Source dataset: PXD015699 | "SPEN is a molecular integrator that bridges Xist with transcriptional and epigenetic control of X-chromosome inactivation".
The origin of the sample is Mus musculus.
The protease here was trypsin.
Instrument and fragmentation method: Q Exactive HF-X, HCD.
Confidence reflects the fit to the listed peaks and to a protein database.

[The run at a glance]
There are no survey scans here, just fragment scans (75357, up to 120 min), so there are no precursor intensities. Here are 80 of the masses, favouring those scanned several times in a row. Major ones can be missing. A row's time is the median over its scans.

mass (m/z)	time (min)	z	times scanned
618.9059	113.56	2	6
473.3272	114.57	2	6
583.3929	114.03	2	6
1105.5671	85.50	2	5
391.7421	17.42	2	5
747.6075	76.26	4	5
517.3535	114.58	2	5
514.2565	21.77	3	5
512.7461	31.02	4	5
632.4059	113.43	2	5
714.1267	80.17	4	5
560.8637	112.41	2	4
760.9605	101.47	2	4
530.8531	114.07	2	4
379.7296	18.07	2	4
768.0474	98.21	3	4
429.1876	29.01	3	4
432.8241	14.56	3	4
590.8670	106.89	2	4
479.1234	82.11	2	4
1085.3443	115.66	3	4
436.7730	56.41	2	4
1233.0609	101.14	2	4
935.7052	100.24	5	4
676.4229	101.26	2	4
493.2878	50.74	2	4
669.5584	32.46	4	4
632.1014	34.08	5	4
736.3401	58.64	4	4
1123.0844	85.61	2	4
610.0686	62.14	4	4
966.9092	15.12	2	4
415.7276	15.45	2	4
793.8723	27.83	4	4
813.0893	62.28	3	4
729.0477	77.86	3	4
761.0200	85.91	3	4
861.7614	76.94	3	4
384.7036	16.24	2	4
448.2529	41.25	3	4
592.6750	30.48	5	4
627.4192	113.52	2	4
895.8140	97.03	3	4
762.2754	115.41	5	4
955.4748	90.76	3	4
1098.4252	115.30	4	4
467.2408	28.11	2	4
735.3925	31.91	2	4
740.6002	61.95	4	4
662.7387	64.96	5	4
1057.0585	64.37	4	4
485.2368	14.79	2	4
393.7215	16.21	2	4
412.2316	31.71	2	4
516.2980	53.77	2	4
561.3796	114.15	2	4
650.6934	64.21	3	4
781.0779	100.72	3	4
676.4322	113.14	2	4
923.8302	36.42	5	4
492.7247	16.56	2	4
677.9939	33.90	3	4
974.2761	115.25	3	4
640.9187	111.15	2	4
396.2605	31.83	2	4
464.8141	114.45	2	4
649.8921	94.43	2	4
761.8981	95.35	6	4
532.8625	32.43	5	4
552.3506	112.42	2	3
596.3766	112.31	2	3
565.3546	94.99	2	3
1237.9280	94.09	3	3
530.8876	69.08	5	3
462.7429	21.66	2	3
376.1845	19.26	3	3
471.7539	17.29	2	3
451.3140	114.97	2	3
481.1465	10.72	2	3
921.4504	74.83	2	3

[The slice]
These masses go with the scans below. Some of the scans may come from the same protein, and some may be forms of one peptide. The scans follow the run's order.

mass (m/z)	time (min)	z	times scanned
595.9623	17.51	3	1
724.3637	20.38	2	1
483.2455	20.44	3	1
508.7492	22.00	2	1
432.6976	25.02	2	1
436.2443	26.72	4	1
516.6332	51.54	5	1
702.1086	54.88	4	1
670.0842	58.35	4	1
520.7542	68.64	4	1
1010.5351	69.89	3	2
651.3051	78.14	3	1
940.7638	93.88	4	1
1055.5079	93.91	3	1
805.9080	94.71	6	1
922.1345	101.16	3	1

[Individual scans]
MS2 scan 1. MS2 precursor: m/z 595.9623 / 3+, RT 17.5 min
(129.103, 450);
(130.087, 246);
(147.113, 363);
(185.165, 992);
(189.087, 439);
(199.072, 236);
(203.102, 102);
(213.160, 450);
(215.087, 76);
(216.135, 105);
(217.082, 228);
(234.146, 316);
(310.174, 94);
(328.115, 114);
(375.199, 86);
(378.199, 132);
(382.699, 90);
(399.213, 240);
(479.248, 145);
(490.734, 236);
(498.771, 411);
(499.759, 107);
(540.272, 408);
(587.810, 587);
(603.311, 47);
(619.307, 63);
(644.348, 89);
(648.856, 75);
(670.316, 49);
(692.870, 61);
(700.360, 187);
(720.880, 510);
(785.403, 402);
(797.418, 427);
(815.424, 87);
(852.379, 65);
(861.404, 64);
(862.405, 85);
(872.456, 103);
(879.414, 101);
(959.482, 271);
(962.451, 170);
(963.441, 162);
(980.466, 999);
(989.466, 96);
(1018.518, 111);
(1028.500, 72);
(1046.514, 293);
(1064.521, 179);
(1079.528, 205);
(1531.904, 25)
Putative IDs:
#1 DTEGSSRKQPPVENGGK [0.99]
From: Chromatin remodeling regulator CECR2 (Cecr2, E9Q2Z1)
Fragment matches:
* 720.880 = y14++
* 129.103 = y1-H2O+
* 189.087 = a2+
* 797.418 = y8+
* 785.403 = y15++
* 147.113 = y1+
* 130.087 = y1-NH3+
* 399.213 = y8++
* 199.072 = b2-H2O+
* 217.082 = b2+
* 700.360 = y7+
* 328.115 = b3-H2O+
* 989.466 = b9+
* 375.199 = y4+
* 648.856 = y12++
* 861.404 = b8+
* 603.311 = y6+

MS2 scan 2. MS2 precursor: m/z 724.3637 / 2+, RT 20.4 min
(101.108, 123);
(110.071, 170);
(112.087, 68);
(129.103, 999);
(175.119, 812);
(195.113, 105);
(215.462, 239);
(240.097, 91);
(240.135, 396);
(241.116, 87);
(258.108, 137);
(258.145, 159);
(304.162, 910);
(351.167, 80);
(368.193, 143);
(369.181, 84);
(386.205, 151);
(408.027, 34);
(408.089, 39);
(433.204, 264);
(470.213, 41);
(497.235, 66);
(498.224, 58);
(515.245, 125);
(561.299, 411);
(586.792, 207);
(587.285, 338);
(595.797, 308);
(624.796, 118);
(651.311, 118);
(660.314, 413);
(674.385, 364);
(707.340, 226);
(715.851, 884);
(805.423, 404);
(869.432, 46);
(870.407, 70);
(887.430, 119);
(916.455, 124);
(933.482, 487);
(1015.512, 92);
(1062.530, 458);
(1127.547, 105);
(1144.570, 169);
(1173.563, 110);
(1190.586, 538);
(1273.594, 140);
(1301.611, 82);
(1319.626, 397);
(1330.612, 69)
Putative IDs:
#1 KEQEQMLKEER [0.99]
From: Chromatin remodeling regulator CECR2 (Cecr2, E9Q2Z1)
Fragment matches:
* 304.162 = y2+
* 715.851 = parent-NH3++
* 175.119 = y1+
* 1190.586 = y9+
* 933.482 = y7+
* 1062.530 = y8+
* 660.314 = y10++
* 561.299 = y4+
* 805.423 = y6+
* 1319.626 = y10+
* 240.135 = b2-H2O+
* 674.385 = y5+
* 587.285 = y9-NH3++
* 595.797 = y9++
* 433.204 = y3+
* 586.792 = y9-H2O++
* 1144.570 = b9+
* 258.145 = b2+
* 386.205 = b3+
* 368.193 = b3-H2O+
* 258.108 = internal EQ
* 515.245 = b4+
* 916.455 = y7-NH3+
* 101.108 = a1+
* 887.430 = b7+
* 651.311 = y10-H2O++
* 1173.563 = y9-NH3+
* 1127.547 = b9-NH3+
* 240.097 = internal EQ-H2O
* 241.116 = b2-NH3+
* 369.181 = b3-NH3+
* 1301.611 = y10-H2O+
* 870.407 = b7-NH3+
* 112.087 = imm. R-NH3
* 497.235 = b4-H2O+
* 498.224 = b4-NH3+

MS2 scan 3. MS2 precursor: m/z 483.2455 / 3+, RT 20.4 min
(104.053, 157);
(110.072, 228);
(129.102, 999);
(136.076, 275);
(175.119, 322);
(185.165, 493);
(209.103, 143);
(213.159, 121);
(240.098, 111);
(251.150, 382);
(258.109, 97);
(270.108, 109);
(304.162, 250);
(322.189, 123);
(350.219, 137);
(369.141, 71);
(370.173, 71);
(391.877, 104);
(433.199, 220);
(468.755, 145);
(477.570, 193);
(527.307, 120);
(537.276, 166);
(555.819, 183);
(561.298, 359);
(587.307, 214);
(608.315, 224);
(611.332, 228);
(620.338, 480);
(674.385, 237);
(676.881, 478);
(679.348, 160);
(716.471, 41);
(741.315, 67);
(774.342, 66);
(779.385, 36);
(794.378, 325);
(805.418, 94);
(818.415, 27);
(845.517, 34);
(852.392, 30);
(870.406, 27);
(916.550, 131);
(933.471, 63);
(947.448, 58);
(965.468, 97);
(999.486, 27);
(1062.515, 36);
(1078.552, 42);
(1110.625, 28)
Same neutral mass as scan 2, in a different charge state and at about the same time. The peaks in common include that scan's y1+, y2+, y3+, y4+, y5+, y6+, y7+ and y8+.
Putative IDs:
#1 KEQEQMLKEER [0.99]
From: Chromatin remodeling regulator CECR2 (Cecr2, E9Q2Z1)
Fragment matches:
* 561.298 = y4+
* 175.119 = y1+
* 304.162 = y2+
* 674.385 = y5+
* 433.199 = y3+
* 477.570 = parent-NH3+++
* 104.053 = imm. M
* 805.418 = y6+
* 774.342 = b6+
* 933.471 = y7+
* 1062.515 = y8+
* 870.406 = b7-NH3+

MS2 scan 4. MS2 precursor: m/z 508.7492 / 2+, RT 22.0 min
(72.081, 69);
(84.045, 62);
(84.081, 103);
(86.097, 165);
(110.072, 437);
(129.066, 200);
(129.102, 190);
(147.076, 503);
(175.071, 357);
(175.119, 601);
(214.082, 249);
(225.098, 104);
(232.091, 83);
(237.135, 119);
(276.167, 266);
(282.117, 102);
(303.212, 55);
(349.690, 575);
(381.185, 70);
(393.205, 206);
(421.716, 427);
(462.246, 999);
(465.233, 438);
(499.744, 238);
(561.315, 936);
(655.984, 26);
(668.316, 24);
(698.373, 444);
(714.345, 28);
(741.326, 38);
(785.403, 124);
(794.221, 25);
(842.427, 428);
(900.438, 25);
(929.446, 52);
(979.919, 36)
Putative IDs:
#1 SSGSHVWTR [0.99]
From: Chromatin remodeling regulator CECR2 (Cecr2, E9Q2Z1)
Fragment matches:
* 462.246 = y3+
* 561.315 = y4+
* 175.119 = y1+
* 349.690 = y5++
* 147.076 = a2+
* 698.373 = y5+
* 465.233 = y8++
* 110.072 = imm. H
* 842.427 = y7+
* 421.716 = y7++
* 175.071 = b2+
* 276.167 = y2+
* 214.082 = b3-H2O+
* 499.744 = parent-H2O++
* 393.205 = y6++
* 785.403 = y6+
* 237.135 = internal HV
* 225.098 = internal SH
* 282.117 = internal GSH
* 232.091 = b3+
* 381.185 = internal GSHV
* 72.081 = imm. V
* 741.326 = b7+

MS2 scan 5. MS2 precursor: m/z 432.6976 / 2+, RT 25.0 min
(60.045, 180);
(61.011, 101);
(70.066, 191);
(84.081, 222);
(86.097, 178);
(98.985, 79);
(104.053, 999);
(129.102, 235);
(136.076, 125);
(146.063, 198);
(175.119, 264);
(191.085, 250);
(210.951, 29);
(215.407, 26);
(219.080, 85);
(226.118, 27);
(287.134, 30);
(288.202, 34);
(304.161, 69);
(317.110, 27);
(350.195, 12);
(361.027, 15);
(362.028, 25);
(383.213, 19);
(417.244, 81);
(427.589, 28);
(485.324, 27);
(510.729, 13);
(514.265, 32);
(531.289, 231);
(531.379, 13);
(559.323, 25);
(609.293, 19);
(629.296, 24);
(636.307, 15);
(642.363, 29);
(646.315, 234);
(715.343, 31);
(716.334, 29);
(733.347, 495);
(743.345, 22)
Putative IDs:
#1 MSDNLER [0.99]
From: Chromatin remodeling regulator CECR2 (Cecr2, E9Q2Z1)
Fragment matches:
* 104.053 = imm. M
* 733.347 = y6+
* 175.119 = y1+
* 191.085 = a2+
* 646.315 = y5+
* 531.289 = y4+
* 60.045 = imm. S
* 86.097 = imm. L/I
* 219.080 = b2+
* 417.244 = y3+
* 304.161 = y2+
* 514.265 = y4-NH3+
* 715.343 = y6-H2O+
* 287.134 = y2-NH3+
* 317.110 = internal SDN

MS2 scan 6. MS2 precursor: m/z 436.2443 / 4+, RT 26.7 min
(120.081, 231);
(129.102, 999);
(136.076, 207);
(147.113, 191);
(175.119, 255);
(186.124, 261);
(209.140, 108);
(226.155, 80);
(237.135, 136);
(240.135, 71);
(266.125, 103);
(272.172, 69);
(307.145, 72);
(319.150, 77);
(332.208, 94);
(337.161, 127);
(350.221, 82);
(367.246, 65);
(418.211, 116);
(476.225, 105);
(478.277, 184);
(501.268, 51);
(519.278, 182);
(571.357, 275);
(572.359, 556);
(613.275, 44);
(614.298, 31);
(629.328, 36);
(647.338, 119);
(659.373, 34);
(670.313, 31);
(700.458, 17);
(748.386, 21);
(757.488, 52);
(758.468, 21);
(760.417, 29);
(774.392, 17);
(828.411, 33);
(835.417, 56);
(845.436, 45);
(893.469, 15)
Putative IDs:
#1 HVLQPPPKPTQPTSSK [0.99]
From: Integrator complex subunit 9 (Ints9, Q8K114)
Fragment matches:
* 129.102 = y1-H2O+
* 147.113 = y1+
* 478.277 = b4+
* 519.278 = y5+
* 237.135 = b2+
* 647.338 = y6+
* 209.140 = a2+
* 332.208 = b3-H2O+
* 350.221 = b3+
* 501.268 = y5-H2O+
* 845.436 = y8+
* 629.328 = y6-H2O+
* 828.411 = y8-NH3+
* 748.386 = y7+

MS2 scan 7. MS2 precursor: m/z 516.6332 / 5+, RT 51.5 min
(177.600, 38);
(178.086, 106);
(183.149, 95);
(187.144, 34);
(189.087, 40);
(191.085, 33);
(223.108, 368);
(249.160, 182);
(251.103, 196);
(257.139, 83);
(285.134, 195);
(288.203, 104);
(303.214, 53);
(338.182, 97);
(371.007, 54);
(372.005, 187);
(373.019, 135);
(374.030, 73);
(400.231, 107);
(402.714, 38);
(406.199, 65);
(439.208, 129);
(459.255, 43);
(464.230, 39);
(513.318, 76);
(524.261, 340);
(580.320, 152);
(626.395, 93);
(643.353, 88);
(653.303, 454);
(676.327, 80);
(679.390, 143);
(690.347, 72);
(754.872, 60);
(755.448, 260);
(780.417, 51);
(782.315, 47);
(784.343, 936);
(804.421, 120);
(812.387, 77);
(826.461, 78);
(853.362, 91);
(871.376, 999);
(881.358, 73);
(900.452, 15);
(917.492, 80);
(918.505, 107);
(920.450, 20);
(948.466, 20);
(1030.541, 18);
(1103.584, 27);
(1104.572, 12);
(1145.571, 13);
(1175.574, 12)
Putative IDs:
#1 HFPGEDGDTDEEFWIKEDEKR [0.90]
From: Chromatin remodeling regulator CECR2 (Cecr2, E9Q2Z1)
Fragment matches:
* 285.134 = b2+
* 439.208 = b4+
* 804.421 = y6+
* 257.139 = a2+
* 676.327 = y5+
* 812.387 = y12++
* 690.347 = y10++
* 754.872 = y11++
* 303.214 = y2+
* 459.255 = y7++
* 402.714 = y6++
* 1103.584 = y8+

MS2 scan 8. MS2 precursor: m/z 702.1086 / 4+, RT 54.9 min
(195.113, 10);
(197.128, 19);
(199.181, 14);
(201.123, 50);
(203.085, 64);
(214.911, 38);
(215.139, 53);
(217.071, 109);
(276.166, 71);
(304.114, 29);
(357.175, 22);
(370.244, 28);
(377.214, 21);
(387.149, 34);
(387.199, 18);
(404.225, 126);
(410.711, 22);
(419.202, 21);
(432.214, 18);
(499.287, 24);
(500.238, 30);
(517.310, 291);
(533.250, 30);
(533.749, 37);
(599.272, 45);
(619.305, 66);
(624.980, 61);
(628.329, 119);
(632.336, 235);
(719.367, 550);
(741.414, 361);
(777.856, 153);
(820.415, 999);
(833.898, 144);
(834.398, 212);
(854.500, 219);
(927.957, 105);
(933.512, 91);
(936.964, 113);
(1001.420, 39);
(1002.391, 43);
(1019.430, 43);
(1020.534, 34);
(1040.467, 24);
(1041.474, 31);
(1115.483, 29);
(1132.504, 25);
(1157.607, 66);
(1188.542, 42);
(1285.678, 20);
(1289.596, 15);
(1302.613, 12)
Putative IDs:
#1 KLQEEIISSEKQEENSLTSDLQTR [0.99]
From: Chromatin remodeling regulator CECR2 (Cecr2, E9Q2Z1)
Fragment matches:
* 820.415 = y7+
* 719.367 = y6+
* 741.414 = b6+
* 517.310 = y4+
* 632.336 = y5+
* 854.500 = b7+
* 404.225 = y3+
* 628.329 = b5+
* 936.964 = b16++
* 927.957 = b16-H2O++
* 276.166 = y2+
* 1157.607 = b10+
* 624.980 = b16+++
* 215.139 = internal LT
* 201.123 = internal IS
* 387.149 = internal QEE
* 1020.534 = y9+
* 500.238 = internal LQEE
* 304.114 = internal SSE
* 370.244 = b3+
* 499.287 = b4+
* 410.711 = y7++
* 357.175 = internal DLQ
* 197.128 = internal LT-H2O
* 387.199 = y3-NH3+

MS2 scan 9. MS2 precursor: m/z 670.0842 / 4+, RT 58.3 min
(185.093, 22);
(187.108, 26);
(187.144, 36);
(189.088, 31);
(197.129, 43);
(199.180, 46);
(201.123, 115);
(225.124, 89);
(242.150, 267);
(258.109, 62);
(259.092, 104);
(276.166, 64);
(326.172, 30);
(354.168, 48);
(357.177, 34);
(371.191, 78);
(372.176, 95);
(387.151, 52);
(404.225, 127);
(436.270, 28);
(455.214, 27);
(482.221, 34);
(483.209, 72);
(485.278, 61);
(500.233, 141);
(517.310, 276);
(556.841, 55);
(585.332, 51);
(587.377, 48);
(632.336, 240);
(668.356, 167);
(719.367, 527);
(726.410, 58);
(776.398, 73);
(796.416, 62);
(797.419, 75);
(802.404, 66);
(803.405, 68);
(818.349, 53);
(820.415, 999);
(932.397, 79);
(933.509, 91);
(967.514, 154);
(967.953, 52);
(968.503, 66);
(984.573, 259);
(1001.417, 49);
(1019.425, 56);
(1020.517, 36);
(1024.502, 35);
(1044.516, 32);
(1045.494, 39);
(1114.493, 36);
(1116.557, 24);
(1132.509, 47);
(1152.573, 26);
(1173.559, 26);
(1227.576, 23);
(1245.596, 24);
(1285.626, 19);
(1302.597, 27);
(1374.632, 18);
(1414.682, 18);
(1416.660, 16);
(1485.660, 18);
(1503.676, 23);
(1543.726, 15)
Compared with scan 8, this peptide measures about 128.10 Da lighter. Shared peaks include scan 8's y2+, y3+, y4+, y5+, y6+, y7+ and y9+. Moved by the same mass: that scan's b3+ to 242.150 (b2+ here), b4+ to 371.191 (b3+ here), b5+ to 500.233 (b4+ here), b7+ to 726.410 (b6+ here).
Putative IDs:
#1 LQEEIISSEKQEENSLTSDLQTR [0.99]
From: Chromatin remodeling regulator CECR2 (Cecr2, E9Q2Z1)
Fragment matches:
* 820.415 = y7+
* 719.367 = y6+
* 517.310 = y4+
* 242.150 = b2+
* 632.336 = y5+
* 500.233 = b4+
* 404.225 = y3+
* 201.123 = internal IS
* 259.092 = internal EE
* 372.176 = internal EEI
* 933.509 = y8+
* 225.124 = b2-NH3+
* 371.191 = b3+
* 483.209 = b4-NH3+
* 803.405 = y7-H2O+ M+1
* 802.404 = y7-H2O+
* 276.166 = y2+
* 796.416 = b7-NH3+
* 258.109 = internal QE
* 726.410 = b6+
* 967.953 = y17-NH3++
* 387.151 = internal QEE
* 354.168 = b3-NH3+
* 1020.517 = y9+
* 1024.502 = y18-NH3++
* 357.177 = internal DLQ
* 482.221 = b4-H2O+
* 189.088 = internal TS
* 1116.557 = y10-H2O+
* 1245.596 = y11-H2O+
* 1503.676 = y13-NH3+
* 1374.632 = y12-H2O+
* 1414.682 = b12+
* 1543.726 = b13+

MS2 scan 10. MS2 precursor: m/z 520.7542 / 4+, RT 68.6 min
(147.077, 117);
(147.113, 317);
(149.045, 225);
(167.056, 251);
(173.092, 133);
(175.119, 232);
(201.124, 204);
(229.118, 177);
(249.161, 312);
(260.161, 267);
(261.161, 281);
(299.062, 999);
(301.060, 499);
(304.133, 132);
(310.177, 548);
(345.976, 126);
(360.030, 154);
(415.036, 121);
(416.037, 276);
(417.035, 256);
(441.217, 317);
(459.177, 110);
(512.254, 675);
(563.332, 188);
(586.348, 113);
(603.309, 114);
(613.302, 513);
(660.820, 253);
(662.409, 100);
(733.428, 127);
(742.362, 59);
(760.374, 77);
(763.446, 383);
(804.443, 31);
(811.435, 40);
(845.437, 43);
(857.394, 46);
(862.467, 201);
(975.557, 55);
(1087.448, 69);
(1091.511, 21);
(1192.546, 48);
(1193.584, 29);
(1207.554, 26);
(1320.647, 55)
Putative IDs:
#1 KTKDLFELDDDFTAMYK [0.99]
From: Chromatin remodeling regulator CECR2 (Cecr2, E9Q2Z1)
Fragment matches:
* 512.254 = y4+
* 310.177 = y2+
* 613.302 = y5+
* 147.113 = y1+
* 441.217 = y3+
* 660.820 = b11++
* 862.467 = b7+
* 304.133 = internal TAM
* 733.428 = b6+
* 147.077 = y2-NH3++
* 603.309 = b10++
* 760.374 = y6+
* 1087.448 = y9-H2O+
* 742.362 = y6-H2O+
* 975.557 = b8+
* 857.394 = y7-H2O+
* 845.437 = b7-NH3+

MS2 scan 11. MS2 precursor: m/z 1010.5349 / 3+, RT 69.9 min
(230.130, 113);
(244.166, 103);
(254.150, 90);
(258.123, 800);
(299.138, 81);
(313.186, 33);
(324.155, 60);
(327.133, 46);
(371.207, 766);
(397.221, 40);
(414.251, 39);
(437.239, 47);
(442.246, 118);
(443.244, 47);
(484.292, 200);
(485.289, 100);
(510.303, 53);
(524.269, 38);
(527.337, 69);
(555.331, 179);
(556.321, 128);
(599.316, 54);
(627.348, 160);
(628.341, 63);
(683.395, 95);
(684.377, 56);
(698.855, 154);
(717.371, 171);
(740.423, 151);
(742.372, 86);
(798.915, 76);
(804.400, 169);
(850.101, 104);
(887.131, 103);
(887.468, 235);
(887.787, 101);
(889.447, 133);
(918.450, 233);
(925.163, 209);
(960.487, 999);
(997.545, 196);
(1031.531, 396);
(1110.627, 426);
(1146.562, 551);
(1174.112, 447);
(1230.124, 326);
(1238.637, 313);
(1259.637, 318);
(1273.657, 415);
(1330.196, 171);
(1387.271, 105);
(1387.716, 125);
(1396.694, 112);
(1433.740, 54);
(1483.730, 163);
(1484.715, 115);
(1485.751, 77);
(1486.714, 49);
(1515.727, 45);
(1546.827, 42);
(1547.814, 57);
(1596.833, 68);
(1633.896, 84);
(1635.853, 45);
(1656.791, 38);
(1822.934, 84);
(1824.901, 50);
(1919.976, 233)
Putative IDs:
#1 AWLLAQGKELPPELSHLDLNSPMREGK [0.99]
From: Chromatin remodeling regulator CECR2 (Cecr2, E9Q2Z1)
Fragment matches:
* 960.487 = y17++
* 258.123 = b2+
* 371.207 = b3+
* 1146.562 = y10+
* 1174.112 = y21++
* 1110.627 = b10+
* 1273.657 = y23++
* 1031.531 = y9+
* 1259.637 = y11+
* 887.468 = y24+++ M+1
* 918.450 = y8+
* 1919.976 = y17+
* 484.292 = b4+
* 997.545 = b9+
* 555.331 = b5+
* 1330.196 = y24++
* 717.371 = y6+
* 804.400 = y7+
* 1483.730 = y13+
* 698.855 = y12++
* 740.423 = b7+
* 230.130 = a2+
* 1396.694 = y12+
* 887.131 = y24+++
* 683.395 = b6+
* 742.372 = y13++
* 1633.896 = b15+
* 1822.934 = y16+
* 798.915 = y14++
* 527.337 = a5+
* 1596.833 = y14+
* 324.155 = internal PPE
* 1433.740 = b26-NH3++
* 437.239 = internal ELPP
* 524.269 = internal PPELS
* 313.186 = internal LAQ

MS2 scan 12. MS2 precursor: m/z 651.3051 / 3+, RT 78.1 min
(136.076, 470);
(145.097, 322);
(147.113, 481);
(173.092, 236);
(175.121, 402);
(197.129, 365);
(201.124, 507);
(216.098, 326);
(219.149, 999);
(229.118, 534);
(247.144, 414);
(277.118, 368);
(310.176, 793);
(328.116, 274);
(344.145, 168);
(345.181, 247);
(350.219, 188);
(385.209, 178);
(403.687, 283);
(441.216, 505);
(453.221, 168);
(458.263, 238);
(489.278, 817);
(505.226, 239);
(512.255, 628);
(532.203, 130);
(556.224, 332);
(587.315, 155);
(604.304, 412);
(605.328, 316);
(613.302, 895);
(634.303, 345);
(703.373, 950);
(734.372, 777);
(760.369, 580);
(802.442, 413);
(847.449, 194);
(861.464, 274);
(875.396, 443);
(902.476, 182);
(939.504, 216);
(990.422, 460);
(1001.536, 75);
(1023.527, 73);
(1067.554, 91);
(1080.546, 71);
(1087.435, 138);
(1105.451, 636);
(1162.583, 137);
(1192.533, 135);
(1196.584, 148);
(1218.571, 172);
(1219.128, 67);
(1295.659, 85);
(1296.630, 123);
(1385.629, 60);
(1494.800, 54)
Compared with scan 10, this peptide measures about 128.09 Da lighter. The peaks in common include that scan's y1+, y2+, y3+, y4+, y5+ and y6+. Shifted by that mass: scan 10's b6+ to 605.328 (b5+ here), b7+ to 734.372 (b6+ here), b8+ to 847.449 (b7+ here).
Putative IDs:
#1 TKDLFELDDDFTAMYK [0.99]
From: Chromatin remodeling regulator CECR2 (Cecr2, E9Q2Z1)
Fragment matches:
* 613.302 = y5+
* 310.176 = y2+
* 734.372 = b6+
* 1105.451 = y9+
* 512.255 = y4+
* 760.369 = y6+
* 229.118 = internal DL
* 201.124 = internal DL-CO
* 441.216 = y3+
* 147.113 = y1+
* 136.076 = imm. Y
* 990.422 = y8+
* 875.396 = y7+
* 277.118 = internal FE
* 605.328 = b5+
* 505.226 = internal DLFE
* 458.263 = b4+
* 173.092 = b3++
* 847.449 = b7+
* 344.145 = internal LDD
* 587.315 = b5-H2O+
* 1087.435 = y9-H2O+
* 1192.533 = b10+
Probably co-isolated: VFNTTPDDLDLHVIYDVSHNIAKVEQHVVDGKER (6+, m/z 651.33): y1+ 175.121, b2+ 247.144, y4+ 489.278, y5+ 604.304, y6+ 703.373, y7+ 802.442, y8+ 939.504, y9+ 1067.554, y13+ 1494.800

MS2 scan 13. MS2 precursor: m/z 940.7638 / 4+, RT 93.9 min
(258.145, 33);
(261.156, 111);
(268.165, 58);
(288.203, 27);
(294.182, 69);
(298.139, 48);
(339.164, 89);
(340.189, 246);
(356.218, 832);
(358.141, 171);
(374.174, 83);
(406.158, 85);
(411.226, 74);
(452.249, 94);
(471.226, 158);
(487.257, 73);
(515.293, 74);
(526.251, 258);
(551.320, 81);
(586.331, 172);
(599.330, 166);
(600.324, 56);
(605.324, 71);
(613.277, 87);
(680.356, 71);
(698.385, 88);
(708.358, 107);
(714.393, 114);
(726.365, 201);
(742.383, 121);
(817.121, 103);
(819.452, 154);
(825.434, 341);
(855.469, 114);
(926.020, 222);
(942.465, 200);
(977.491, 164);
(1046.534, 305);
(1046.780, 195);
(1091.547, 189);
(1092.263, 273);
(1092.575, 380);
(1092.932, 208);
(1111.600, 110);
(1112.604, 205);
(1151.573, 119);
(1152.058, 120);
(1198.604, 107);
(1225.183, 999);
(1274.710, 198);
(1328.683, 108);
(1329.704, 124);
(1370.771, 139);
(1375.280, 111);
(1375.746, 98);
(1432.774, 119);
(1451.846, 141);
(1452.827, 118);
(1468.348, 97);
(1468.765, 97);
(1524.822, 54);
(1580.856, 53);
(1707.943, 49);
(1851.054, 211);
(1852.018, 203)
Putative IDs:
#1 IEIMPELADSLVPMEIKPGISLATVSAVLHTKDNK [0.90]
From: Integrator complex subunit 9 (Ints9, Q8K114)
Fragment matches:
* 1225.183 = y23++
* 356.218 = b3+
* 526.251 = internal PELAD
* 340.189 = internal PEL
* 926.020 = y18++
* 1112.604 = y10+
* 1274.710 = y24++
* 358.141 = internal MPE
* 471.226 = internal EIMP
* 742.383 = y6+
* 855.469 = y7+
* 261.156 = y2+
* 817.121 = y23+++
* 374.174 = internal EIM
* 411.226 = internal PELA
* 487.257 = b4+
* 605.324 = y5+
* 268.165 = internal PGI
* 258.145 = internal GIS

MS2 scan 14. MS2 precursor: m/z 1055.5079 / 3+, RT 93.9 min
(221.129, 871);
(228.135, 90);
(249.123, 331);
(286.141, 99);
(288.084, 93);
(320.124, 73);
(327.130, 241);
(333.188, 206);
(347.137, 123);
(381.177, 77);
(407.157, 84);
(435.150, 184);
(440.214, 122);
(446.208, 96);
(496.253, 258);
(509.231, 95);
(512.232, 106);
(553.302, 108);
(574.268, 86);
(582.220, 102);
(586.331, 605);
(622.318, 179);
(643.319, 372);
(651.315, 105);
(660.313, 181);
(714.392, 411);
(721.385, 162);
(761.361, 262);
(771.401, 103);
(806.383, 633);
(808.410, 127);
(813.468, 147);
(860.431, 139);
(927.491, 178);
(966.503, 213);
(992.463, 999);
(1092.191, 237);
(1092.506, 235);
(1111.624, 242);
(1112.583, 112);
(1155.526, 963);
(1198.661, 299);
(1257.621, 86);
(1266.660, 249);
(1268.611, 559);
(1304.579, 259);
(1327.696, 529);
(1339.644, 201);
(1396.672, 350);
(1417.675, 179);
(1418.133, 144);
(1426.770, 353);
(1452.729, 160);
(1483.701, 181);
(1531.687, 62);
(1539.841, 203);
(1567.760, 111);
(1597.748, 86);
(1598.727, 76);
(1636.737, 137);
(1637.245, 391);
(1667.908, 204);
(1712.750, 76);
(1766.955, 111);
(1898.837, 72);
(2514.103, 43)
Putative IDs:
#1 GLDADSLRVEPLGEDNSGALYWYFYGTR [0.99]
From: Chromatin remodeling regulator CECR2 (Cecr2, E9Q2Z1)
Fragment matches:
* 992.463 = y7+
* 1155.526 = y8+
* 806.383 = y6+
* 1268.611 = y9+
* 643.319 = y5+
* 1396.672 = y11+
* 496.253 = y4+
* 1266.660 = b12+
* 333.188 = y3+
* 1339.644 = y10+
* 1483.701 = y12+
* 927.491 = b9+
* 1452.729 = b14+
* 1567.760 = b15+
* 512.232 = internal PLGED
* 286.141 = b3+
* 1597.748 = y13+
* 1898.837 = y16+

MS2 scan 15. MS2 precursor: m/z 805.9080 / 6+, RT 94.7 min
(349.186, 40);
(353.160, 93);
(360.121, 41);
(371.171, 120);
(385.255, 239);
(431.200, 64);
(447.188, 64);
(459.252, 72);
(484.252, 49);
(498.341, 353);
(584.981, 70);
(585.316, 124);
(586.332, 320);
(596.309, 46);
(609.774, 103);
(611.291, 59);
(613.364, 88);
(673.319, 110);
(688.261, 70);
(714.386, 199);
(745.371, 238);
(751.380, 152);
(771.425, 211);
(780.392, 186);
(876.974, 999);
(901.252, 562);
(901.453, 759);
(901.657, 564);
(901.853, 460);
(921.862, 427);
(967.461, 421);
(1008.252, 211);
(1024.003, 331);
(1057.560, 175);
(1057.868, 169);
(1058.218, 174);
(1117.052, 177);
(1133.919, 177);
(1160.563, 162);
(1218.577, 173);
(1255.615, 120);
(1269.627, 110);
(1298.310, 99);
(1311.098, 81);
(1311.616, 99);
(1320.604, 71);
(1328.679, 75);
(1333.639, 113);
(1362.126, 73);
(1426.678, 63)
Putative IDs:
#1 DITPQTFHSYLEDIINYRWELEEGKPNPLREASFQDLPLR [0.60]
From: Chromatin remodeling regulator CECR2 (Cecr2, E9Q2Z1), if the peptide is right
Fragment matches:
* 876.974 = y15++
* 498.341 = y4+
* 385.255 = y3+
* 771.425 = y13++
* 714.386 = y12-NH3++
* 1057.560 = y26+++
* 585.316 = internal RWEL
* 613.364 = y5+
* 584.981 = y15+++
* 611.291 = internal PQTFH

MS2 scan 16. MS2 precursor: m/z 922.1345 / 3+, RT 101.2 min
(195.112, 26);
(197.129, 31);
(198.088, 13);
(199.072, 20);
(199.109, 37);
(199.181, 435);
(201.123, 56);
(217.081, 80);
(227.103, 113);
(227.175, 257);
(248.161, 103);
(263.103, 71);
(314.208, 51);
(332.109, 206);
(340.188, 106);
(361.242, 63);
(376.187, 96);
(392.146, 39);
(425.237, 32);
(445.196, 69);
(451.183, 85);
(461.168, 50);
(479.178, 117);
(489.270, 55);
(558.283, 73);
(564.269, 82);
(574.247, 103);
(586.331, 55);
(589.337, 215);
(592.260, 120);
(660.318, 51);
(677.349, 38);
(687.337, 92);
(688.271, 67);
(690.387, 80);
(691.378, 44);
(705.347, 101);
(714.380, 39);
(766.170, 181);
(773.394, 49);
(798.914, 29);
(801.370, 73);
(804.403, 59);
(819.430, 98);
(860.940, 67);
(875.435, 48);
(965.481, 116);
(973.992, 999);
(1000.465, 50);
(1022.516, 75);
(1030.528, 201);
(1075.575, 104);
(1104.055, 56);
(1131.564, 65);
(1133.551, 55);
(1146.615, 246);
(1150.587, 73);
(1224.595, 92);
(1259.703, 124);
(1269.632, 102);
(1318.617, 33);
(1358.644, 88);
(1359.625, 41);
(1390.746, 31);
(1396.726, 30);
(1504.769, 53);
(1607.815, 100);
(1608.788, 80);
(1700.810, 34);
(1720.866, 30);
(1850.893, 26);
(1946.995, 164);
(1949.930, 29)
Putative IDs:
#1 LLSEDFLPEICNMIAQKETPMLTK [0.99]
From: a variant or close relative of Chromatin remodeling regulator CECR2 (Cecr2, E9Q2Z1)
Fragment matches:
* 973.992 = y17++
* 199.181 = a2+
* 227.175 = b2+
* 1146.615 = y10+
* 589.337 = y5+
* 332.109 = internal SED
* 1030.528 = y18++
* 1946.995 = y17+
* 1259.703 = y11+
* 479.178 = internal SEDF
* 965.481 = y17-NH3++
* 227.103 = internal PE
* 340.188 = internal LPE
* 1075.575 = y9+
* 248.161 = y2+
* 1269.632 = y22++
* 705.347 = b6+
* 1607.815 = y14+
* 819.430 = y7+
* 376.187 = internal DFL
* 687.337 = b6-H2O+
* 690.387 = y6+
* 217.081 = internal SE
* 558.283 = b5+
* 263.103 = internal DF
* 445.196 = internal LSED
* 860.940 = y15++
* 361.242 = y3+
* 804.403 = y14++
* 201.123 = internal LS
* 1104.055 = y19++
* 1504.769 = y13+
* 314.208 = b3+
* 392.146 = internal EDF
* 677.349 = a6+
* 199.109 = internal TP
* 425.237 = b4-H2O+
* 1390.746 = y12+
* 1720.866 = y15+
* 199.072 = internal SE-H2O

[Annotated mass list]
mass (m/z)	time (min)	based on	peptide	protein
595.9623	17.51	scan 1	DTEGSSRKQPPVENGGK	Cecr2
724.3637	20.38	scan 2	KEQEQMLKEER	Cecr2
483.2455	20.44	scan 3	KEQEQMLKEER	Cecr2
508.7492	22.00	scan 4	SSGSHVWTR	Cecr2
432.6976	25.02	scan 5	MSDNLER	Cecr2
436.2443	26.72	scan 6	HVLQPPPKPTQPTSSK	Ints9
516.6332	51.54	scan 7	HFPGEDGDTDEEFWIKEDEKR	Cecr2
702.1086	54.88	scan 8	KLQEEIISSEKQEENSLTSDLQTR	Cecr2
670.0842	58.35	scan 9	LQEEIISSEKQEENSLTSDLQTR	Cecr2
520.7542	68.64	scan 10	KTKDLFELDDDFTAMYK	Cecr2
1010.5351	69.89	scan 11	AWLLAQGKELPPELSHLDLNSPMREGK	Cecr2
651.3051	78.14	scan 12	TKDLFELDDDFTAMYK	Cecr2
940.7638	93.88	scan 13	IEIMPELADSLVPMEIKPGISLATVSAVLHTKDNK	Ints9
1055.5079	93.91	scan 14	GLDADSLRVEPLGEDNSGALYWYFYGTR	Cecr2
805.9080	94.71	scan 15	DITPQTFHSYLEDIINYRWELEEGKPNPLREASFQDLPLR (uncertain)	Cecr2, if the peptide is right
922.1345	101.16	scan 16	LLSEDFLPEICNMIAQKETPMLTK	a variant or close relative of Cecr2

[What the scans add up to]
- Scans 1, 2, 3, 4, 5, 7, 8, 9, 10, 11, 12, 14 and 16: 12 peptides of Chromatin remodeling regulator CECR2 (Cecr2, E9Q2Z1) or of its close relatives. Scan 15 may belong here too.
- Scans 6 and 13: 2 peptides of Integrator complex subunit 9 (Ints9, Q8K114). These scans cover residues 516-566 of its 658 residues.